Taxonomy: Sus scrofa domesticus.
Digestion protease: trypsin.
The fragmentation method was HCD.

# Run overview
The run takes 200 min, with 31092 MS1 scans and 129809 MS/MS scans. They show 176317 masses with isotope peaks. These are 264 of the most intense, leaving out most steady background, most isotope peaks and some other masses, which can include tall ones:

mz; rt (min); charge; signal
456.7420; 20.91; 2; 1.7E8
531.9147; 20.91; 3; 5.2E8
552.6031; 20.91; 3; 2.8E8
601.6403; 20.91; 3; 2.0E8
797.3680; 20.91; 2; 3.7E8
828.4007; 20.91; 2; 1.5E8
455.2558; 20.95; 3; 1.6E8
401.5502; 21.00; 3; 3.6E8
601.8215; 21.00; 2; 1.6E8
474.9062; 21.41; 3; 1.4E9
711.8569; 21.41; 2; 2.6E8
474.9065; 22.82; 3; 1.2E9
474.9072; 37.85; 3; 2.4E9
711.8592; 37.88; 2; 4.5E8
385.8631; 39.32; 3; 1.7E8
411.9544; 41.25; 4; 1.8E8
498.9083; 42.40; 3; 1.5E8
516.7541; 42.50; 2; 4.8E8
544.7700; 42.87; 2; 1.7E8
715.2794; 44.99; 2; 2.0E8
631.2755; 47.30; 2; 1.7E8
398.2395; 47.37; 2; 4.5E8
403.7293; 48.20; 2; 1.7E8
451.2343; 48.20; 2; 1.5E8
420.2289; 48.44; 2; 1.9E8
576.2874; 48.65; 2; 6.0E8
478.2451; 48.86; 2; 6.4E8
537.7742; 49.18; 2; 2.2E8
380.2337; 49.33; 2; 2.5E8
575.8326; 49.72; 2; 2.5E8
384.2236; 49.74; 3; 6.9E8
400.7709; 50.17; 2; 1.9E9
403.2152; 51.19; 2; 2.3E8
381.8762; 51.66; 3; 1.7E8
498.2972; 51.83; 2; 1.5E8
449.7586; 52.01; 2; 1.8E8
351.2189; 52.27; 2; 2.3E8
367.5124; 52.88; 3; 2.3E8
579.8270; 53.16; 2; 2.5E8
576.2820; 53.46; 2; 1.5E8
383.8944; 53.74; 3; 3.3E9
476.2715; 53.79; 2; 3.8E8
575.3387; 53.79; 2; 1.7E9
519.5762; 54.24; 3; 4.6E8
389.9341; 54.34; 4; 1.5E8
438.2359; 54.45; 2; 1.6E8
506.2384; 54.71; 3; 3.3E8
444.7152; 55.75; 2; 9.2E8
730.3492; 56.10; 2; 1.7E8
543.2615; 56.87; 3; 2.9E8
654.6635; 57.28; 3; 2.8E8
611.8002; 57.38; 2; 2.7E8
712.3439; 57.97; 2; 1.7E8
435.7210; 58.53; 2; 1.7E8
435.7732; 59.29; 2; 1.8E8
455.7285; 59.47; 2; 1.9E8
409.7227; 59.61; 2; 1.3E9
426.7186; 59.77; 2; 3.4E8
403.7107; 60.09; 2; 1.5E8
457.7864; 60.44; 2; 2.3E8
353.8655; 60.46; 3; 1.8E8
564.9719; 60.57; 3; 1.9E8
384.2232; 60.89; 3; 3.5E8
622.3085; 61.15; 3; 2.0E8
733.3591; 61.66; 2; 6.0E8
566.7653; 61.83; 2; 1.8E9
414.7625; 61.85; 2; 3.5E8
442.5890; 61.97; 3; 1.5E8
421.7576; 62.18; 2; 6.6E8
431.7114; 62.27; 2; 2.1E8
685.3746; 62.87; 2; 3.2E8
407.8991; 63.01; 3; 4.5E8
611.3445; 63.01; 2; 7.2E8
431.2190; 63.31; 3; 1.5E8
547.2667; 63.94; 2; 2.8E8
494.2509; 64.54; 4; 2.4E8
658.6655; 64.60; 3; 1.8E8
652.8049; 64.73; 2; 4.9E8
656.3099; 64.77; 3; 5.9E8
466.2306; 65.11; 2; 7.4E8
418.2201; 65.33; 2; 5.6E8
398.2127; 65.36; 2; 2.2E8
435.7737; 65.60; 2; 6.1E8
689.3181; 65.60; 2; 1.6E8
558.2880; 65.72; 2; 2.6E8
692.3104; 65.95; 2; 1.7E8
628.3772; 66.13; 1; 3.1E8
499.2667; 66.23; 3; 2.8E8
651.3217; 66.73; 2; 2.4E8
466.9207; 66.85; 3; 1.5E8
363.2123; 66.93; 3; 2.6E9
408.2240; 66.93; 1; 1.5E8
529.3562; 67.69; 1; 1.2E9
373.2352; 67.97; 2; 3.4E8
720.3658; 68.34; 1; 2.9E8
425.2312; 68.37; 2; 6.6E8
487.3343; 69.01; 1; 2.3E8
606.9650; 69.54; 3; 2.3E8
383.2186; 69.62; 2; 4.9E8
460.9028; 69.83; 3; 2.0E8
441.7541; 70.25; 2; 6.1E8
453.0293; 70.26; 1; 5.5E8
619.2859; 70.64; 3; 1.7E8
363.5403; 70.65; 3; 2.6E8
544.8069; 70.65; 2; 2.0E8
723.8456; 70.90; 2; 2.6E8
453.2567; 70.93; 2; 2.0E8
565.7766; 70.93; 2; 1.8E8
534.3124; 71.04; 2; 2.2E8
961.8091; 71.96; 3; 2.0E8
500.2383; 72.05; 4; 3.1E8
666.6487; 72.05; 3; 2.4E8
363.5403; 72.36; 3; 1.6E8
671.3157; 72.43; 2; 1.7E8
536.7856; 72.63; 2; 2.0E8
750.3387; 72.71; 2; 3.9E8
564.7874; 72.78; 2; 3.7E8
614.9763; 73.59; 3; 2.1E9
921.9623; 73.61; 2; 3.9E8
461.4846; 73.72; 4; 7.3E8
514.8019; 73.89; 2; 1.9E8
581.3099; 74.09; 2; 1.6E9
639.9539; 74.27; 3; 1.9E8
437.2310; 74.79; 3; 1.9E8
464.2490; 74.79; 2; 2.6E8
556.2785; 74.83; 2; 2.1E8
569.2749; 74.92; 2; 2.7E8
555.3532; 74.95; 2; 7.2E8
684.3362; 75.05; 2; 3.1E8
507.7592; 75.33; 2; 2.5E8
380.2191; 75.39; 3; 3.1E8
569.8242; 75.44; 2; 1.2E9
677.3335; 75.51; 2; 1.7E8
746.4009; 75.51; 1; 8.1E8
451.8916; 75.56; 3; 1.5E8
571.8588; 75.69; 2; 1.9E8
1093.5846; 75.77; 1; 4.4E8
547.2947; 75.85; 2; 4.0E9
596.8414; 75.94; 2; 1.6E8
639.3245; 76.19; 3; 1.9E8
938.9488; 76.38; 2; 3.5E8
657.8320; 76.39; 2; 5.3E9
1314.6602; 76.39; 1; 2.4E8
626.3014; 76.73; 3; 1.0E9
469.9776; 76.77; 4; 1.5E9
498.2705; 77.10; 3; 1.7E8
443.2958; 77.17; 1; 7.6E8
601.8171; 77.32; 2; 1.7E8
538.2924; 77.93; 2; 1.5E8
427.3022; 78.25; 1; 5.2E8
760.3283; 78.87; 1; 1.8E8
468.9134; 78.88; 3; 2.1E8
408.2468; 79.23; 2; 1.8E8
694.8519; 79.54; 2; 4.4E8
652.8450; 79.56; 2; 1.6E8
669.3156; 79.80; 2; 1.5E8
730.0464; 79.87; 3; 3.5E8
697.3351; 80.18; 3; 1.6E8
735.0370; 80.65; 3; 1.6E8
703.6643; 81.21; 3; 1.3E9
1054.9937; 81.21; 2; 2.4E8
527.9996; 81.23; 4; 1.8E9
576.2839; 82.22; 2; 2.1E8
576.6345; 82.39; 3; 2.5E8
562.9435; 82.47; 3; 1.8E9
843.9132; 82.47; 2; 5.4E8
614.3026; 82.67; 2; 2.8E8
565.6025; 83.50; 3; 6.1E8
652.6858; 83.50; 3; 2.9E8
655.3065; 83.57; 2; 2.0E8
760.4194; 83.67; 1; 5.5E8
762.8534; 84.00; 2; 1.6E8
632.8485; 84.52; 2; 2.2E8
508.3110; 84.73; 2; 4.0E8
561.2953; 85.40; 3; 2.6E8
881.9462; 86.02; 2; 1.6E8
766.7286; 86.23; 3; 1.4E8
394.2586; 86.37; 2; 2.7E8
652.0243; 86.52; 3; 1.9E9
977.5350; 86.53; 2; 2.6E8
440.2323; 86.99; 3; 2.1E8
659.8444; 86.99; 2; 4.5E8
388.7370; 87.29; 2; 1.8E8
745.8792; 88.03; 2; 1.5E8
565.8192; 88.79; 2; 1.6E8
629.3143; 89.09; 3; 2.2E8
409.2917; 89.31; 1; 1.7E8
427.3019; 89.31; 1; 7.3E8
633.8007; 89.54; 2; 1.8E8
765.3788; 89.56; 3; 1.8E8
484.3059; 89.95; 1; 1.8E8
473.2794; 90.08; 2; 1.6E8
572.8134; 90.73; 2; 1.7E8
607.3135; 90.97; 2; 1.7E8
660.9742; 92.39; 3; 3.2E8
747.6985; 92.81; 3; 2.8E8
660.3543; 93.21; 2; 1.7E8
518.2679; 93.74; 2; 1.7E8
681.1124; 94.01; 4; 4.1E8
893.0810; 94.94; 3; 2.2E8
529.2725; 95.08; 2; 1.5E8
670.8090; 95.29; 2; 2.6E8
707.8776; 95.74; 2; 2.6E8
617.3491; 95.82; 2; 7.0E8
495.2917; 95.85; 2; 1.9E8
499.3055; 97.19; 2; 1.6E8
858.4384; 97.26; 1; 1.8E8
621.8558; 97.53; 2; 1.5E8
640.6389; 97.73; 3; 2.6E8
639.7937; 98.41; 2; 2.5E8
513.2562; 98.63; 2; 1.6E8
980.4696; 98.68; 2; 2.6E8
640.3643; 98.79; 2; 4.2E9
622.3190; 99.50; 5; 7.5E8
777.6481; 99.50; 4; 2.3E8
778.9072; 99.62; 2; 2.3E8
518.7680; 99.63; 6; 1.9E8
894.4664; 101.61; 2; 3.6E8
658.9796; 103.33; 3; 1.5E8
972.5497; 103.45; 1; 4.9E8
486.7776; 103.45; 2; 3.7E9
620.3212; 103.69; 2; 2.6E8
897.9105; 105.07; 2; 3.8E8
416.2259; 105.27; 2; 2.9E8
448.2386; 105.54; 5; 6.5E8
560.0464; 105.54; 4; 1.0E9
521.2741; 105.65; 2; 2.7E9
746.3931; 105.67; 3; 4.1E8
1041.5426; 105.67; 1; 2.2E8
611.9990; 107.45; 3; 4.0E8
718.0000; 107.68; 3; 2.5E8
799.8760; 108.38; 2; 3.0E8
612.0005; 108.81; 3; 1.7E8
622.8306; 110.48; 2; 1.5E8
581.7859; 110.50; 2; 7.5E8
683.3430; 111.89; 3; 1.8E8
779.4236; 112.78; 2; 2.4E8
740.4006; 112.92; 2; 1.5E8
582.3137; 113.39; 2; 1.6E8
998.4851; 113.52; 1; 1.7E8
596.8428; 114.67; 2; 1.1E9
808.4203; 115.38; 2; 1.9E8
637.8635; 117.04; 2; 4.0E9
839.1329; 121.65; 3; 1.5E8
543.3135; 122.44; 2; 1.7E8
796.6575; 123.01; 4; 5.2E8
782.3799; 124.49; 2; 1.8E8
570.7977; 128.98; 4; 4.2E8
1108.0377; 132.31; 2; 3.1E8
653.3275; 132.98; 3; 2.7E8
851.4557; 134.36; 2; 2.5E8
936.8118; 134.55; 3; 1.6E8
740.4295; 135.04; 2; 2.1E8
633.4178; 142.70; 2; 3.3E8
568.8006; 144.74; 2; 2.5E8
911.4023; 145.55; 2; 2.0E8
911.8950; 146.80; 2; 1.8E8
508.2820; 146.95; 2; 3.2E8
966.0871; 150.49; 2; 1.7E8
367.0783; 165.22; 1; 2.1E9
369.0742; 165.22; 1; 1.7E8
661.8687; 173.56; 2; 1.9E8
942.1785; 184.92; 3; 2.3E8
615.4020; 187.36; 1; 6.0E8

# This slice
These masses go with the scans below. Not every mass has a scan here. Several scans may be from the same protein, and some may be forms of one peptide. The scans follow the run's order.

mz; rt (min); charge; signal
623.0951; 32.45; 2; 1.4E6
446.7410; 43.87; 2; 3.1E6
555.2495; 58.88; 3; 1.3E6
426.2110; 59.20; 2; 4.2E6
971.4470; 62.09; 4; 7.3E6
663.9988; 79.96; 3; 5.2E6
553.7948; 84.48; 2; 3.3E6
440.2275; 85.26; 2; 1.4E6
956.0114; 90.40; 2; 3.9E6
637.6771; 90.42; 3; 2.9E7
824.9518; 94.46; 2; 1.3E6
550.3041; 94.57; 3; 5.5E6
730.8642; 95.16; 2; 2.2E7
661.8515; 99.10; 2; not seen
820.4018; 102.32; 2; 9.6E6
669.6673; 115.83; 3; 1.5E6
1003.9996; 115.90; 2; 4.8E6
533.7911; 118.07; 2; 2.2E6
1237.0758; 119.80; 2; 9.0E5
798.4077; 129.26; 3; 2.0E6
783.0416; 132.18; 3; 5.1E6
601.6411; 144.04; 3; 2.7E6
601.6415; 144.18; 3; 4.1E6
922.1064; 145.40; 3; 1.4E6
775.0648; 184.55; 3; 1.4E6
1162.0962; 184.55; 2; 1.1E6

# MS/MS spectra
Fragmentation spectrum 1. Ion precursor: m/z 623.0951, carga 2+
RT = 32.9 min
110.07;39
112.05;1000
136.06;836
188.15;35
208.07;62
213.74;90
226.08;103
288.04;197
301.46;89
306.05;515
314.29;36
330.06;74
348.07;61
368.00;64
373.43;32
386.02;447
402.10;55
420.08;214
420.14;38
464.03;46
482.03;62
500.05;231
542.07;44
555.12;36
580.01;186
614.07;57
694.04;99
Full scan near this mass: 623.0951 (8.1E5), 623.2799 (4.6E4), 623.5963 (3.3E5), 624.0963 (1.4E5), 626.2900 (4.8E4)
Top candidate: unidentified

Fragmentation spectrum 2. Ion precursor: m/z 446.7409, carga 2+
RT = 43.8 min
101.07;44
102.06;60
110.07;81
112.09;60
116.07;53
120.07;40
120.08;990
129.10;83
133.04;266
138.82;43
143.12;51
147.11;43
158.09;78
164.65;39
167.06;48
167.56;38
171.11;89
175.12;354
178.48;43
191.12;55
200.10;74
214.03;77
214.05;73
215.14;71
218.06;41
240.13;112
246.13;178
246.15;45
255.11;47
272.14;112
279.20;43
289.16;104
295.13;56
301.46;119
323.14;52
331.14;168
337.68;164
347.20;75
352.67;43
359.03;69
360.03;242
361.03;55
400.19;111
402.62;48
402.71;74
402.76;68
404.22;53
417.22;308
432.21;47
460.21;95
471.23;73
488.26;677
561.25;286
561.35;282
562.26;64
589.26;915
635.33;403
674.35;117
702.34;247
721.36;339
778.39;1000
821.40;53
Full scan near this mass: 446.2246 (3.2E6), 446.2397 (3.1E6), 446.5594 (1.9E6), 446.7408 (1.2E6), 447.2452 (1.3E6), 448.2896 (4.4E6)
Top candidate: IGC(+57.02)ITTAR with an M+1 precursor [0.99]
Source protein: Aminoacyl tRNA synthetase complex interacting multifunctional protein 1 (AIMP1, A0A8D0S2R8)
Peak identities: 112.09 -> immonium R-NH3 | 133.04 -> immonium C(cam) | 143.12 -> a2 | 158.09 -> y1-NH3 | 171.11 -> b2 | 175.12 -> y1 | 246.15 -> y2 | 331.14 -> b3 | 347.20 -> y3 | 352.67 -> y6-NH3++ | 721.36 -> y6 | 778.39 -> y7

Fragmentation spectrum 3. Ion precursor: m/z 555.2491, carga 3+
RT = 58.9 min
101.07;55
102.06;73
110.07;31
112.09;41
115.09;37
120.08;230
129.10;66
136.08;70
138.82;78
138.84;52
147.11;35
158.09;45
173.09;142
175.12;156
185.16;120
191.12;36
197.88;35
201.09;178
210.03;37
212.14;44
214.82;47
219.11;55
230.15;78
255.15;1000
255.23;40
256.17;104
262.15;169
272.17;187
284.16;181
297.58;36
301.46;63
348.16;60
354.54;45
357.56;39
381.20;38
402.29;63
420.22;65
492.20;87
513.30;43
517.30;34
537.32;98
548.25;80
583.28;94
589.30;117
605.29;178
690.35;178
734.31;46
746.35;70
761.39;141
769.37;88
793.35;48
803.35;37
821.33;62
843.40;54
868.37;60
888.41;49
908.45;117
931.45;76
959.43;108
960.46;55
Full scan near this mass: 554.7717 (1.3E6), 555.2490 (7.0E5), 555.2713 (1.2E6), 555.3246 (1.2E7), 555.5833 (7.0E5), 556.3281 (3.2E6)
Top candidate: RFDEEGSPYYSSAR [0.99]
Source protein: Methylcrotonoyl-CoA carboxylase beta chain, mitochondrial (MCCC2, A0A0B8S051)
Peak identities: 102.06 -> immonium E | 112.09 -> immonium R-NH3 | 120.08 -> immonium F | 136.08 -> immonium Y | 158.09 -> y1-NH3 | 175.12 -> y1 | 420.22 -> y4 | 548.25 -> b4 | 583.28 -> y5 | 734.31 -> b6 | 746.35 -> y6 | 793.35 -> a7 | 821.33 -> b7 | 843.40 -> y7

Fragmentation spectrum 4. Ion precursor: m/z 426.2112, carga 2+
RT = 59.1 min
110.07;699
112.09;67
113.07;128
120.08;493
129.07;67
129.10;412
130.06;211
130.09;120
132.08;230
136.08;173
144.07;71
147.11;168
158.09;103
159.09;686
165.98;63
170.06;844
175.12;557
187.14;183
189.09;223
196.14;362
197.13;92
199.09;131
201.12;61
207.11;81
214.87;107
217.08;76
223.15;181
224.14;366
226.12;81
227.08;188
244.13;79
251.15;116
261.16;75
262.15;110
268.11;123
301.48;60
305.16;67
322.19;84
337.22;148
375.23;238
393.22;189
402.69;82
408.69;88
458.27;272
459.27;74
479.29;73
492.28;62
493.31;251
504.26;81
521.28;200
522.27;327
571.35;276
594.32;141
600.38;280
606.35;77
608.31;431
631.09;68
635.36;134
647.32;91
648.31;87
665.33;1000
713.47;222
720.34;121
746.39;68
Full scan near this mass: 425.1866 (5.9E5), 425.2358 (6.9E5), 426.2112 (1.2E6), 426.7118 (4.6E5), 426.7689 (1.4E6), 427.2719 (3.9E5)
Top candidate: WGSQAFR [0.99]
Source protein: Cytoplasmic aconitate hydratase (ACO1, A0A0B8RTY4)
Peak identities: 112.09 -> immonium R-NH3 | 120.08 -> immonium F | 158.09 -> y1-NH3 | 159.09 -> immonium W | 175.12 -> y1 | 305.16 -> y2-NH3 | 322.19 -> y2 | 393.22 -> y3 | 504.26 -> y4-NH3 | 521.28 -> y4 | 608.31 -> y5 | 647.32 -> y6-H2O | 648.31 -> y6-NH3 | 665.33 -> y6

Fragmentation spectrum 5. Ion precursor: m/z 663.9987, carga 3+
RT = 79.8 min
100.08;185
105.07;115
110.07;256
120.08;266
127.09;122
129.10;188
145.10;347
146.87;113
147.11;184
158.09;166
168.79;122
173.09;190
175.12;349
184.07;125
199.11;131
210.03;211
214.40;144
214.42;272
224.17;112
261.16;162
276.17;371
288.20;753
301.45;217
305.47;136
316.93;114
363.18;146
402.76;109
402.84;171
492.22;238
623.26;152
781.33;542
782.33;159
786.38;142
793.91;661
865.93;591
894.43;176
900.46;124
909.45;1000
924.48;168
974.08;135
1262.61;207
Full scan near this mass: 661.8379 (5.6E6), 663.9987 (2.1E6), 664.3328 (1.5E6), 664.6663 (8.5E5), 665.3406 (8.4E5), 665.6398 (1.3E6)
Top candidate: ATSGSPARPATVLGTMEMGR [0.99]
Source protein: Aldo-keto reductase family 7 member A2 (AKR7A2, A0A4X1W617)
Peak identities: 145.10 -> a2 | 158.09 -> y1-NH3 | 173.09 -> b2 | 175.12 -> y1 | 363.18 -> y3 | 492.22 -> y4 | 623.26 -> y5 | 781.33 -> y7 | 793.91 -> y15++ | 865.93 -> y17++ | 900.46 -> y18-H2O++ | 909.45 -> y18++ | 1262.61 -> y12

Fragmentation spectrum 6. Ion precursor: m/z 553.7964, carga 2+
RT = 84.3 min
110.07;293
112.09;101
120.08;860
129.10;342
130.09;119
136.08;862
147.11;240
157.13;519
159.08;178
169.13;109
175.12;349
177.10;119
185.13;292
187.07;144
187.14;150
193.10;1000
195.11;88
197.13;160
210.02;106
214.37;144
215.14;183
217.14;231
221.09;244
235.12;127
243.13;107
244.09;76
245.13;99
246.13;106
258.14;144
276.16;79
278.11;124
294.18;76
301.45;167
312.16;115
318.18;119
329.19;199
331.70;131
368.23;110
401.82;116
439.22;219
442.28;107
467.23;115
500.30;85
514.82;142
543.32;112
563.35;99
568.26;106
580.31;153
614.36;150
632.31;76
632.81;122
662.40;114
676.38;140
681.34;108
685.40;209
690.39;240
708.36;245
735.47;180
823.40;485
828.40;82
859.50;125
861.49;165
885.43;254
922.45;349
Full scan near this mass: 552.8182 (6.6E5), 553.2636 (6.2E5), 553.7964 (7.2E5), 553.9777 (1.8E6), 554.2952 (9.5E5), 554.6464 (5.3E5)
Top candidate: ALVDQLYER [0.99]
Source protein: Methylcrotonoyl-CoA carboxylase beta chain, mitochondrial (MCCC2, A0A0B8S051)
Peak identities: 112.09 -> immonium R-NH3 | 136.08 -> immonium Y | 157.13 -> a2 | 175.12 -> y1 | 185.13 -> b2 | 467.23 -> y3 | 580.31 -> y4 | 708.36 -> y5 | 823.40 -> y6 | 922.45 -> y7

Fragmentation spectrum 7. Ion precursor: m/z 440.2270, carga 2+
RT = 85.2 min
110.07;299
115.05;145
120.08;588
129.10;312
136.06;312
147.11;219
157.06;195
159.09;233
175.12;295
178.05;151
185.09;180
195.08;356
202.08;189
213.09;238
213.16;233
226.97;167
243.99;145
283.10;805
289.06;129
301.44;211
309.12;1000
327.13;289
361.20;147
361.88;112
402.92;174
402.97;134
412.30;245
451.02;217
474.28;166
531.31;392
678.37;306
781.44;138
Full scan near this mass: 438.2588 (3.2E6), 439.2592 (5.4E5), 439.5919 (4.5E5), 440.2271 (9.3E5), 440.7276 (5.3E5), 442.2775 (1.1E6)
Top candidate: SNFGIWR [0.99]
Source protein: Methylcrotonoyl-CoA carboxylase beta chain, mitochondrial (MCCC2, A0A0B8S051)
Peak identities: 120.08 -> immonium F | 159.09 -> immonium W | 175.12 -> y1 | 202.08 -> b2 | 361.20 -> y2 | 474.28 -> y3 | 531.31 -> y4 | 678.37 -> y5

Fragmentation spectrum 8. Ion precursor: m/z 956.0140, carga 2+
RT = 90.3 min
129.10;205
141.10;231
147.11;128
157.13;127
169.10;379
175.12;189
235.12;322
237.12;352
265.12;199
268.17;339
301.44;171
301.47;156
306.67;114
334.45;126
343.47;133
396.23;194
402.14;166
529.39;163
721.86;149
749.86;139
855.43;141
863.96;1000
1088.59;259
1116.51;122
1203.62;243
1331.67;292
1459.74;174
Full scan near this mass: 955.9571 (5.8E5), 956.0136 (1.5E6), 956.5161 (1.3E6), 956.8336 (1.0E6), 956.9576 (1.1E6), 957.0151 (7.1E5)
Top candidate: ALPAVQQDSLDEDLIRK [0.90]
Source protein: Ubiquitin-like modifier-activating enzyme 1 (UBA1, A0A0B8RZ10)
Peak identities: 129.10 -> y1-H2O | 141.10 -> int(PA-CO) | 147.11 -> y1 | 157.13 -> a2 | 169.10 -> int(PA) | 268.17 -> int(PAV) | 396.23 -> int(PAVQ) | 529.39 -> y4 | 721.86 -> y12-NH3++ | 855.43 -> y15-NH3++ | 863.96 -> y15++ | 1088.59 -> y9 | 1203.62 -> y10 | 1331.67 -> y11 | 1459.74 -> y12

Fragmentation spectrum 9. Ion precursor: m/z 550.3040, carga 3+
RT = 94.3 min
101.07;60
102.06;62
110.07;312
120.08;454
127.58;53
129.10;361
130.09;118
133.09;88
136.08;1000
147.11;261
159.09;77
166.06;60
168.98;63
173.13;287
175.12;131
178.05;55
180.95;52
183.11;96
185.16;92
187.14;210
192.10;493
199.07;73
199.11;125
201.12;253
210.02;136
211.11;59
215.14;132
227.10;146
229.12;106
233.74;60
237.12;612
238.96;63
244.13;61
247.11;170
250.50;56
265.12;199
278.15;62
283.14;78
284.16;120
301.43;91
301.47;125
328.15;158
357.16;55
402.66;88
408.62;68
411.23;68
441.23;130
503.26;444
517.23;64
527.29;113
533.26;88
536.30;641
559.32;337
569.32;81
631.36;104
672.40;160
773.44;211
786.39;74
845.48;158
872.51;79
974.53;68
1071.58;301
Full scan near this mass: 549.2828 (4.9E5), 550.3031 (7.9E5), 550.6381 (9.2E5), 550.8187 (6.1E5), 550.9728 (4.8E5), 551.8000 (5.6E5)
Top candidate: YTISIPETLKPQMK [0.99]
Source protein: Cytoplasmic aconitate hydratase (ACO1, A0A0B8RTY4)
Peak identities: 101.07 -> immonium Q | 102.06 -> immonium E | 129.10 -> y1-H2O | 130.09 -> y1-NH3 | 136.08 -> immonium Y | 147.11 -> y1 | 173.13 -> int(IS-CO) | 183.11 -> int(IS-H2O) | 187.14 -> int(TI-CO) | 199.11 -> int(PE-CO) | 201.12 -> int(IS) | 215.14 -> int(TI) | 227.10 -> int(PE) | 237.12 -> a2 | 247.11 -> b2-H2O | 265.12 -> b2 | 278.15 -> y2 | 328.15 -> int(PET) | 441.23 -> int(IPET) | 503.26 -> y4 | 527.29 -> y9-H2O++ | 536.30 -> y9++ | 569.32 -> int(PETLK) | 631.36 -> y5 | 845.48 -> y7 | 974.53 -> y8 | 1071.58 -> y9

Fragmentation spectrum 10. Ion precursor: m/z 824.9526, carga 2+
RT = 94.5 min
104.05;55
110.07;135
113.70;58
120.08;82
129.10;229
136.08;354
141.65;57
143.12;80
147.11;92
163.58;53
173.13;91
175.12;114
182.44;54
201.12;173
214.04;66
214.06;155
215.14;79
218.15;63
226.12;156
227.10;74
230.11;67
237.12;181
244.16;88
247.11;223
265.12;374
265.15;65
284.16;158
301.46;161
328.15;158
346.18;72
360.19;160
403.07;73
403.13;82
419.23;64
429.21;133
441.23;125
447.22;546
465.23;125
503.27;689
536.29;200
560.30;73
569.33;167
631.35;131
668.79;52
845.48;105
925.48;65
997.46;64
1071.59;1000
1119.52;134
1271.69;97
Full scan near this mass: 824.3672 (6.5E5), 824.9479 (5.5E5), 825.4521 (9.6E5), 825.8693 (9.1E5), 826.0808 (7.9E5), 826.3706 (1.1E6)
The same neutral mass as scan 9, in a different charge state and at about the same time. Shared peaks include that scan's b2, y1, y4, y5, y7, y9 and y9++.
Top candidate: YTISIPETLKPQMK [0.99]
Source protein: Cytoplasmic aconitate hydratase (ACO1, A0A0B8RTY4)
Peak identities: 104.05 -> immonium M | 129.10 -> y1-H2O | 136.08 -> immonium Y | 147.11 -> y1 | 173.13 -> int(IS-CO) | 201.12 -> int(IS) | 215.14 -> int(TI) | 226.12 -> int(PQ) | 227.10 -> int(PE) | 237.12 -> a2 | 247.11 -> b2-H2O | 265.12 -> b2 | 328.15 -> int(PET) | 360.19 -> b3-H2O | 441.23 -> int(IPET) | 447.22 -> b4-H2O | 465.23 -> b4 | 503.27 -> y4 | 536.29 -> y9++ | 560.30 -> b5-H2O | 569.33 -> int(PETLK) | 631.35 -> y5 | 845.48 -> y7 | 1071.59 -> y9 | 1271.69 -> y11

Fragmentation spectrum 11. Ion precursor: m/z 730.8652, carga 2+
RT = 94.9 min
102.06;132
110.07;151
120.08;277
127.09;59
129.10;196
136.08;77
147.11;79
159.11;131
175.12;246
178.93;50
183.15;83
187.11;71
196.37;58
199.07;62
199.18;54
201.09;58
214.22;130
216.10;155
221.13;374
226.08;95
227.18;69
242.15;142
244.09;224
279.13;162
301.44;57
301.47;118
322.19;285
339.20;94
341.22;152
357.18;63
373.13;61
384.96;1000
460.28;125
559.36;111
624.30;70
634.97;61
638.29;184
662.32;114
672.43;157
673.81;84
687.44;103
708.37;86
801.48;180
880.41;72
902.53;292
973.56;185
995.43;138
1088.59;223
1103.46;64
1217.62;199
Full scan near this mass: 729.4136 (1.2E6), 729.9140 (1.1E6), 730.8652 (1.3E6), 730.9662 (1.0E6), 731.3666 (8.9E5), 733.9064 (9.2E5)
Top candidate: NEEDATELVTLAR [0.99]
Source protein: Ubiquitin-like modifier-activating enzyme 1 (UBA1, A0A0B8RZ10)
Peak identities: 102.06 -> immonium E | 175.12 -> y1 | 216.10 -> a2 | 226.08 -> b2-H2O | 244.09 -> b2 | 373.13 -> b3 | 460.28 -> y4 | 559.36 -> y5 | 672.43 -> y6 | 801.48 -> y7 | 902.53 -> y8 | 973.56 -> y9 | 1088.59 -> y10 | 1217.62 -> y11

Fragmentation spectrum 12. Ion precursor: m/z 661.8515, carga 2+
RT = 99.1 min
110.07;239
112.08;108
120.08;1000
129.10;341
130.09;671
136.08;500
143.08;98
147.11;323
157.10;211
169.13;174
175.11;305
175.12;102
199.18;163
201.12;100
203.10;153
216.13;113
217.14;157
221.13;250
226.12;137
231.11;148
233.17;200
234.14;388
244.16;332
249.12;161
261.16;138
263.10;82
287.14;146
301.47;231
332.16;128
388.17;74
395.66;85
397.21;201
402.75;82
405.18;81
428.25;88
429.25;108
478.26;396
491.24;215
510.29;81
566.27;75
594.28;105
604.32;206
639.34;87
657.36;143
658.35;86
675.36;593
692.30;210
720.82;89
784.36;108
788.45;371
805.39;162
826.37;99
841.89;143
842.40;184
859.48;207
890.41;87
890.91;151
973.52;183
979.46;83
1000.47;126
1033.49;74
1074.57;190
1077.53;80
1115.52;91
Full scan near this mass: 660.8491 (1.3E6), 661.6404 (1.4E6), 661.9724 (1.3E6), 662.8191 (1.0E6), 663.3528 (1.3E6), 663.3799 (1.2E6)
Top candidate: FTTNAIALAMNR [0.90]
Source protein: Proteasome subunit beta (PSMB9, A0A8D0M8D0)
Peak identities: 120.08 -> immonium F | 175.12 -> y1 | 221.13 -> a2 | 231.11 -> b2-H2O | 249.12 -> b2 | 287.14 -> int(TNA) | 332.16 -> b3-H2O | 491.24 -> y4 | 604.32 -> y5 | 675.36 -> y6 | 788.45 -> y7 | 859.48 -> y8 | 973.52 -> y9 | 1074.57 -> y10

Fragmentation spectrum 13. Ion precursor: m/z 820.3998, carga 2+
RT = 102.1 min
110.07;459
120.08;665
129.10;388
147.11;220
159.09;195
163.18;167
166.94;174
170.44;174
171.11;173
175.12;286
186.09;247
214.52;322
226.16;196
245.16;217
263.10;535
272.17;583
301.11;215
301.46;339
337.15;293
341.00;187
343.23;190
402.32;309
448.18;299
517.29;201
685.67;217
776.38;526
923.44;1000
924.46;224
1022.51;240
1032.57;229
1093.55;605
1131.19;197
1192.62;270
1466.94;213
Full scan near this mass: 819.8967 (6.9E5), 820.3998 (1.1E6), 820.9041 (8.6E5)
Top candidate: FDGQVAVFGSDLQEK [0.99]
Source protein: Ubiquitin-like modifier-activating enzyme 1 (UBA1, A0A0B8RZ10)
Peak identities: 120.08 -> immonium F | 129.10 -> y1-H2O | 147.11 -> y1 | 171.11 -> int(VA) | 186.09 -> int(GQ) | 263.10 -> b2 | 301.11 -> int(DGQ) | 448.18 -> b4 | 517.29 -> y4 | 776.38 -> y7 | 923.44 -> y8 | 1022.51 -> y9 | 1093.55 -> y10 | 1192.62 -> y11

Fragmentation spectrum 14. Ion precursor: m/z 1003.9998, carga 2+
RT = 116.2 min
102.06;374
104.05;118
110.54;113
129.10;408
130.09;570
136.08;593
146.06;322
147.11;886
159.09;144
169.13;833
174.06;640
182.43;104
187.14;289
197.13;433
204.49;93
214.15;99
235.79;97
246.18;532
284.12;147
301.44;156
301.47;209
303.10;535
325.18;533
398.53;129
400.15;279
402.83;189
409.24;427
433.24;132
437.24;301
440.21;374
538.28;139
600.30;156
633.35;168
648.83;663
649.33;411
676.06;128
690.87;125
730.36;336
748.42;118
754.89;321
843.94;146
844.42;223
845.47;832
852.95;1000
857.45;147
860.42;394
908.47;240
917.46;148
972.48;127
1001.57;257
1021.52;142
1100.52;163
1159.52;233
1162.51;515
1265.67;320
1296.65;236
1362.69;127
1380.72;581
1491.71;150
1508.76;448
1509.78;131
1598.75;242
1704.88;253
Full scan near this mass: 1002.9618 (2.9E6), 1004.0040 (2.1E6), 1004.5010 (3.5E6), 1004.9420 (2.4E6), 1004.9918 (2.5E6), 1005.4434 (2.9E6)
Top candidate: (+42.01)-MEPVQDTYRPPLEYVK [0.99]
Source protein: Sulfotransferase (A0A8D0YD93)
Peak identities: 102.06 -> immonium E | 104.05 -> immonium M | 129.10 -> y1-H2O | 130.09 -> y1-NH3 | 136.08 -> immonium Y | 146.06 -> a1 | 147.11 -> y1 | 169.13 -> int(PV-CO) | 174.06 -> b1 | 197.13 -> int(PV) | 246.18 -> y2 | 303.10 -> b2 | 325.18 -> int(PVQ) | 400.15 -> b3 | 409.24 -> y3 | 437.24 -> int(PPLE) | 440.21 -> int(PVQD) | 538.28 -> y4 | 600.30 -> int(PPLEY) | 633.35 -> y10++ | 690.87 -> y11++ | 748.42 -> y6 | 754.89 -> y12++ | 843.94 -> y14-H2O++ | 844.42 -> y14-NH3++ | 845.47 -> y7 | 852.95 -> y14++ | 908.47 -> y15-H2O++ | 917.46 -> y15++ | 1001.57 -> y8 | 1162.51 -> b9 | 1265.67 -> y10 | 1362.69 -> y11-H2O | 1380.72 -> y11 | 1508.76 -> y12 | 1598.75 -> b13 | 1704.88 -> y14

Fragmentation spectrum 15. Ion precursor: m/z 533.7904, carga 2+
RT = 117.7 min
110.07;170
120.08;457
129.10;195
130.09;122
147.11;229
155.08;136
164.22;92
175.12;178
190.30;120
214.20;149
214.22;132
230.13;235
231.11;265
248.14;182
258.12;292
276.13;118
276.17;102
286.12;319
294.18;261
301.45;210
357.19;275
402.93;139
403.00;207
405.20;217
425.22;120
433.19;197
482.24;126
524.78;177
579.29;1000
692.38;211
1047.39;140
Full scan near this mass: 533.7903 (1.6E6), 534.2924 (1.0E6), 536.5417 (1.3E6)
Top candidate: QFVIPGMFK [0.99]
Source protein: Cytoplasmic aconitate hydratase (ACO1, A0A0B8RTY4)
Peak identities: 120.08 -> immonium F | 129.10 -> y1-H2O | 130.09 -> y1-NH3 | 147.11 -> y1 | 155.08 -> int(PG) | 248.14 -> a2 | 258.12 -> b2-H2O | 276.13 -> b2 | 276.17 -> y2-H2O | 286.12 -> int(PGM) | 294.18 -> y2 | 357.19 -> b3-H2O | 425.22 -> y3 | 433.19 -> int(PGMF) | 482.24 -> y4 | 524.78 -> parent-H2O++ | 579.29 -> y5 | 692.38 -> y6

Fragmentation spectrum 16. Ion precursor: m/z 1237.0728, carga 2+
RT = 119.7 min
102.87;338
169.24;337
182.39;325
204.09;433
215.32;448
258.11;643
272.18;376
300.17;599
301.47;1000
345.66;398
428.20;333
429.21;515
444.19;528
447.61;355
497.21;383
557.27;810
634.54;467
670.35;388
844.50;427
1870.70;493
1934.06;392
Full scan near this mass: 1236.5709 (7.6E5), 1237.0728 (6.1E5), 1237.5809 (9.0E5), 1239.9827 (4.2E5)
Top candidate: IWEQIQPDLYTNDDC(+57.02)VATYK with an M+1 precursor [0.60]; something unlisted [0.40]
Source protein: Aminoacyl tRNA synthetase complex interacting multifunctional protein 1 (AIMP1, A0A8D0S2R8), if the peptide is right
Peak identities: 272.18 -> a2 | 300.17 -> b2 | 429.21 -> b3 | 444.19 -> int(WEQ) | 557.27 -> b4 | 670.35 -> b5

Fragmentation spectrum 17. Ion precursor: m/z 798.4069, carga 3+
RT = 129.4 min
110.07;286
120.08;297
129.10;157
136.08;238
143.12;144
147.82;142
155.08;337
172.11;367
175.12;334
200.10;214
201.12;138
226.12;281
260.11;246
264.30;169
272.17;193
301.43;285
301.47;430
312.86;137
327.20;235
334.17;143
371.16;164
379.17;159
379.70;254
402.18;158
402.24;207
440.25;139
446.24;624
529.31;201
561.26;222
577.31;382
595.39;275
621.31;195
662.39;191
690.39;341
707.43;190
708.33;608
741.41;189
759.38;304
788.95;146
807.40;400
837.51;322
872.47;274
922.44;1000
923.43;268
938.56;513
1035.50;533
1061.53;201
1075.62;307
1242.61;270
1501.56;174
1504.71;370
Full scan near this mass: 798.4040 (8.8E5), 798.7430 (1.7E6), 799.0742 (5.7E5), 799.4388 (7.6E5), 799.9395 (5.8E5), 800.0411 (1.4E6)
Top candidate: QAPQTIHLPSGEVLDVFDAAER [0.90]
Source protein: Cytoplasmic aconitate hydratase (ACO1, A0A0B8RTY4)
Peak identities: 110.07 -> immonium H | 120.08 -> immonium F | 172.11 -> a2 | 175.12 -> y1 | 200.10 -> b2 | 226.12 -> int(PQ) | 371.16 -> int(PSGE) | 379.70 -> b7-H2O++ | 440.25 -> int(PQTI) | 446.24 -> y4 | 561.26 -> y5 | 577.31 -> int(PQTIH) | 621.31 -> b12-H2O++ | 690.39 -> int(PQTIHL) | 708.33 -> y6 | 759.38 -> b7-NH3 | 807.40 -> y7 | 872.47 -> b8-NH3 | 922.44 -> y8 | 1035.50 -> y9 | 1242.61 -> b12-NH3 | 1504.71 -> y14

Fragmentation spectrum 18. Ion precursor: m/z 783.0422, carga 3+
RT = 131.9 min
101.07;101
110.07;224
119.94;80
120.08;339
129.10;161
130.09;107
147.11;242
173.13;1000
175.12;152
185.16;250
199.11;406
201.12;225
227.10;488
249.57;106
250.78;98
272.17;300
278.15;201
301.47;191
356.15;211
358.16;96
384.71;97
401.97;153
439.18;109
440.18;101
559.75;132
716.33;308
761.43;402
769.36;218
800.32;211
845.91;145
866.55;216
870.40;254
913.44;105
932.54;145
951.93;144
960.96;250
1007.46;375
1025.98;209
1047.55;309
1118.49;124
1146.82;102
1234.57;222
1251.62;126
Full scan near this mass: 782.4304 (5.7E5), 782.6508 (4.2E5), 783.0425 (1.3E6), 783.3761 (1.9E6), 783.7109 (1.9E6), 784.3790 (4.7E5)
Top candidate: SLPEETVEDIVQHTSFQEMK [0.90]
Source protein: Sulfotransferase (A0A8D0YD93)
Peak identities: 101.07 -> immonium Q | 110.07 -> immonium H | 120.08 -> immonium F | 129.10 -> y1-H2O | 130.09 -> y1-NH3 | 147.11 -> y1 | 173.13 -> a2 | 199.11 -> int(PE-CO) | 201.12 -> b2 | 227.10 -> int(PE) | 278.15 -> y2 | 356.15 -> int(PEE) | 358.16 -> int(EDI) | 559.75 -> y9-NH3++ | 716.33 -> y18+++ | 769.36 -> y6 | 845.91 -> y14++ | 870.40 -> y7 | 951.93 -> y16-H2O++ | 960.96 -> y16++ | 1007.46 -> y8 | 1118.49 -> y9-NH3

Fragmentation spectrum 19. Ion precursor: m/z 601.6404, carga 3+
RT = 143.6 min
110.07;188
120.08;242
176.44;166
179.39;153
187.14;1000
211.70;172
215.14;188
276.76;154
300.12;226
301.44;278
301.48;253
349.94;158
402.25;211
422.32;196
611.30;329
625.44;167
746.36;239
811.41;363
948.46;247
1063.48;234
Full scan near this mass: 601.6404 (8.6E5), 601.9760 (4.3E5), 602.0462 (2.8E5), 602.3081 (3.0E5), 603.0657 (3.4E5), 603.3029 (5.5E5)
Top candidate: TLPSDLLDHSISAFMR [0.90]
Source protein: Sulfotransferase (A0A8D0YD93)
Peak identities: 110.07 -> immonium H | 120.08 -> immonium F | 187.14 -> a2 | 215.14 -> b2 | 300.12 -> int(PSD) | 611.30 -> y5 | 746.36 -> y13++ | 811.41 -> y7 | 948.46 -> y8 | 1063.48 -> y9

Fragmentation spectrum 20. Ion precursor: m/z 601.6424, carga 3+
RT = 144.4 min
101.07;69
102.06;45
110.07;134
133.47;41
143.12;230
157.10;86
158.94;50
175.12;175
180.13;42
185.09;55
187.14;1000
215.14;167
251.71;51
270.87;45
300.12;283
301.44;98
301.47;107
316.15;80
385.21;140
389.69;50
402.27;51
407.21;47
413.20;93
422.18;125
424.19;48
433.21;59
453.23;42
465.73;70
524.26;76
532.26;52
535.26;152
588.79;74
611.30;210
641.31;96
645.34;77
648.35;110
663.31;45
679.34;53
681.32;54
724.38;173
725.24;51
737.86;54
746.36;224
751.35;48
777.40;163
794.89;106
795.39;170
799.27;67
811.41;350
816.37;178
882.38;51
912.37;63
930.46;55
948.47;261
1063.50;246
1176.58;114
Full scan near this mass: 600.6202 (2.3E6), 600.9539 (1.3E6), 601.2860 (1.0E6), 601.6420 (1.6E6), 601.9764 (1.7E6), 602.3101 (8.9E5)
The same precursor as scan 19. Recurring here: that scan's b2, y5, y7, y8, y9 and y13++.
Top candidate: TLPSDLLDHSISAFMR [0.99]
Source protein: Sulfotransferase (A0A8D0YD93)
Peak identities: 110.07 -> immonium H | 157.10 -> int(PS-CO) | 175.12 -> y1 | 185.09 -> int(PS) | 187.14 -> a2 | 215.14 -> b2 | 300.12 -> int(PSD) | 316.15 -> int(SDL) | 413.20 -> int(LPSD) | 453.23 -> y3 | 465.73 -> y8-H2O++ | 524.26 -> y4 | 532.26 -> y9++ | 588.79 -> y10++ | 611.30 -> y5 | 641.31 -> int(PSDLLD) | 645.34 -> y11++ | 724.38 -> y6 | 737.86 -> y13-NH3++ | 746.36 -> y13++ | 794.89 -> y14++ | 795.39 -> y14++ iso1 | 811.41 -> y7 | 930.46 -> y8-H2O | 948.47 -> y8 | 1063.50 -> y9 | 1176.58 -> y10

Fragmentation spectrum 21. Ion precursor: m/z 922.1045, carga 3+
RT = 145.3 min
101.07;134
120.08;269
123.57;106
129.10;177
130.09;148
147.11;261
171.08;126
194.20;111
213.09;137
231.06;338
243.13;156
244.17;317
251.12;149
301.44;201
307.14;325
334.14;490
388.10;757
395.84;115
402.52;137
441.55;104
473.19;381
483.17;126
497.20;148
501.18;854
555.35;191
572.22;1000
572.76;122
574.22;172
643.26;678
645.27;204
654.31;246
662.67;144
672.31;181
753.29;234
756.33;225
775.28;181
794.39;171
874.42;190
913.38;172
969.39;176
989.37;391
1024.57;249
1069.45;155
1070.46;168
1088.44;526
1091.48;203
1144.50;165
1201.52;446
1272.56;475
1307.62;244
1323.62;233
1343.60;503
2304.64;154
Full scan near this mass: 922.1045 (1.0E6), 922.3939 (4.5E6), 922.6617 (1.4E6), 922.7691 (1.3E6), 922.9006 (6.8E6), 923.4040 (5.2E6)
Top candidate: IETVNESWNALEAPSDTLYSWNPK [0.60]; something unlisted [0.40]
Source protein: Cytoplasmic aconitate hydratase (ACO1, A0A0B8RTY4), if the peptide is right
Peak identities: 129.10 -> y1-H2O | 130.09 -> y1-NH3 | 147.11 -> y1 | 243.13 -> b2 | 244.17 -> y2 | 654.31 -> y11++ | 756.33 -> b7-NH3 | 794.39 -> y6 | 1307.62 -> y11

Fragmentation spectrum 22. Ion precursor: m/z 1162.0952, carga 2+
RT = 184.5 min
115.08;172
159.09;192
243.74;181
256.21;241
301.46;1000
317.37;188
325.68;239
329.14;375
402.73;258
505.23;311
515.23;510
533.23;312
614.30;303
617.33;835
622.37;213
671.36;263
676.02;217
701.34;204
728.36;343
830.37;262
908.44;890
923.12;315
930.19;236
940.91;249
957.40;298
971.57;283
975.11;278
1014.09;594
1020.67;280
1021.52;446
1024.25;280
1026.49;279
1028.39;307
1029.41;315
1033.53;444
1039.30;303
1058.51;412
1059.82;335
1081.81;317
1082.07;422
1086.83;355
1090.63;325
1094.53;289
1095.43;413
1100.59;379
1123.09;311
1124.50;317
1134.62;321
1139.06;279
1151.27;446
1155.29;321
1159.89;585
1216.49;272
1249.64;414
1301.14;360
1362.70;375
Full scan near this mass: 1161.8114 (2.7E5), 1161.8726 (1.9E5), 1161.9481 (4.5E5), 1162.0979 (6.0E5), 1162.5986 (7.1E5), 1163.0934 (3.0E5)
Top candidate: SGTTWVSEILDLIYQGGDLQK [0.90]
Source protein: Sulfotransferase (A0A8D0YD93)
Peak identities: 159.09 -> immonium W | 329.14 -> b4-H2O | 505.23 -> a5 | 515.23 -> b5-H2O | 533.23 -> b5 | 614.30 -> b6-H2O | 617.33 -> y6 | 728.36 -> y7-NH3 | 830.37 -> b8-H2O | 908.44 -> y8 | 1021.52 -> y9 | 1134.62 -> y10 | 1249.64 -> y11 | 1362.70 -> y12

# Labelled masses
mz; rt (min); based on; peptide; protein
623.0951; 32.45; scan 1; unknown; -
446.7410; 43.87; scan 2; IGC(+57.02)ITTAR with an M+1 precursor; AIMP1
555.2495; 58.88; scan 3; RFDEEGSPYYSSAR; MCCC2
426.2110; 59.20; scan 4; WGSQAFR; ACO1
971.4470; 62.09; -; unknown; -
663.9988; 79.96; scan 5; ATSGSPARPATVLGTMEMGR; AKR7A2
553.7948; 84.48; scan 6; ALVDQLYER; MCCC2
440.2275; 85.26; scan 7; SNFGIWR; MCCC2
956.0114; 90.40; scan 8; ALPAVQQDSLDEDLIRK; UBA1
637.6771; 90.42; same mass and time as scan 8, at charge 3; ALPAVQQDSLDEDLIRK; UBA1
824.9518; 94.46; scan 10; YTISIPETLKPQMK; ACO1
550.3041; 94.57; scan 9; YTISIPETLKPQMK; ACO1
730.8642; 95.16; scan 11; NEEDATELVTLAR; UBA1
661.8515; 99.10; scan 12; FTTNAIALAMNR; PSMB9
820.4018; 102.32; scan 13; FDGQVAVFGSDLQEK; UBA1
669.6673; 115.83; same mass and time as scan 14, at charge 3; (+42.01)-MEPVQDTYRPPLEYVK; Sulfotransferase (A0A8D0YD93)
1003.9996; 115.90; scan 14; (+42.01)-MEPVQDTYRPPLEYVK; Sulfotransferase (A0A8D0YD93)
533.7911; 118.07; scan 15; QFVIPGMFK; ACO1
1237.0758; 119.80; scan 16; IWEQIQPDLYTNDDC(+57.02)VATYK with an M+1 precursor (uncertain); AIMP1, if the peptide is right
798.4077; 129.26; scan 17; QAPQTIHLPSGEVLDVFDAAER; ACO1
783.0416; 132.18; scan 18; SLPEETVEDIVQHTSFQEMK; Sulfotransferase (A0A8D0YD93)
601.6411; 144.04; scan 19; TLPSDLLDHSISAFMR; Sulfotransferase (A0A8D0YD93)
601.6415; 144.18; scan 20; TLPSDLLDHSISAFMR; Sulfotransferase (A0A8D0YD93)
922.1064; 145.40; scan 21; IETVNESWNALEAPSDTLYSWNPK (uncertain); ACO1, if the peptide is right
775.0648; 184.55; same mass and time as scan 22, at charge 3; SGTTWVSEILDLIYQGGDLQK; Sulfotransferase (A0A8D0YD93)
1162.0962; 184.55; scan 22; SGTTWVSEILDLIYQGGDLQK; Sulfotransferase (A0A8D0YD93)

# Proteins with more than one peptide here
- Scans 3, 6 and 7: 3 peptides of Methylcrotonoyl-CoA carboxylase beta chain, mitochondrial (MCCC2, A0A0B8S051). These scans cover residues 51-59, 512-525 and 556-562 of its 563 residues.
- Scans 4, 9, 10, 15 and 17: 4 peptides of Cytoplasmic aconitate hydratase (ACO1, A0A0B8RTY4). These scans cover residues 159-165, 602-610, 737-758 and 835-848 of its 889 residues. Scan 21 may belong here too.
- Scans 8, 11 and 13: 3 peptides of Ubiquitin-like modifier-activating enzyme 1 (UBA1, A0A0B8RZ10). These scans cover residues 351-363, 369-385 and 451-465 of its 1058 residues.
- Scans 14, 18, 19, 20 and 22: 4 peptides of Sulfotransferase (A0A8D0YD93). These scans cover residues 1-16, 49-69, 250-269 and 278-293 of its 331 residues.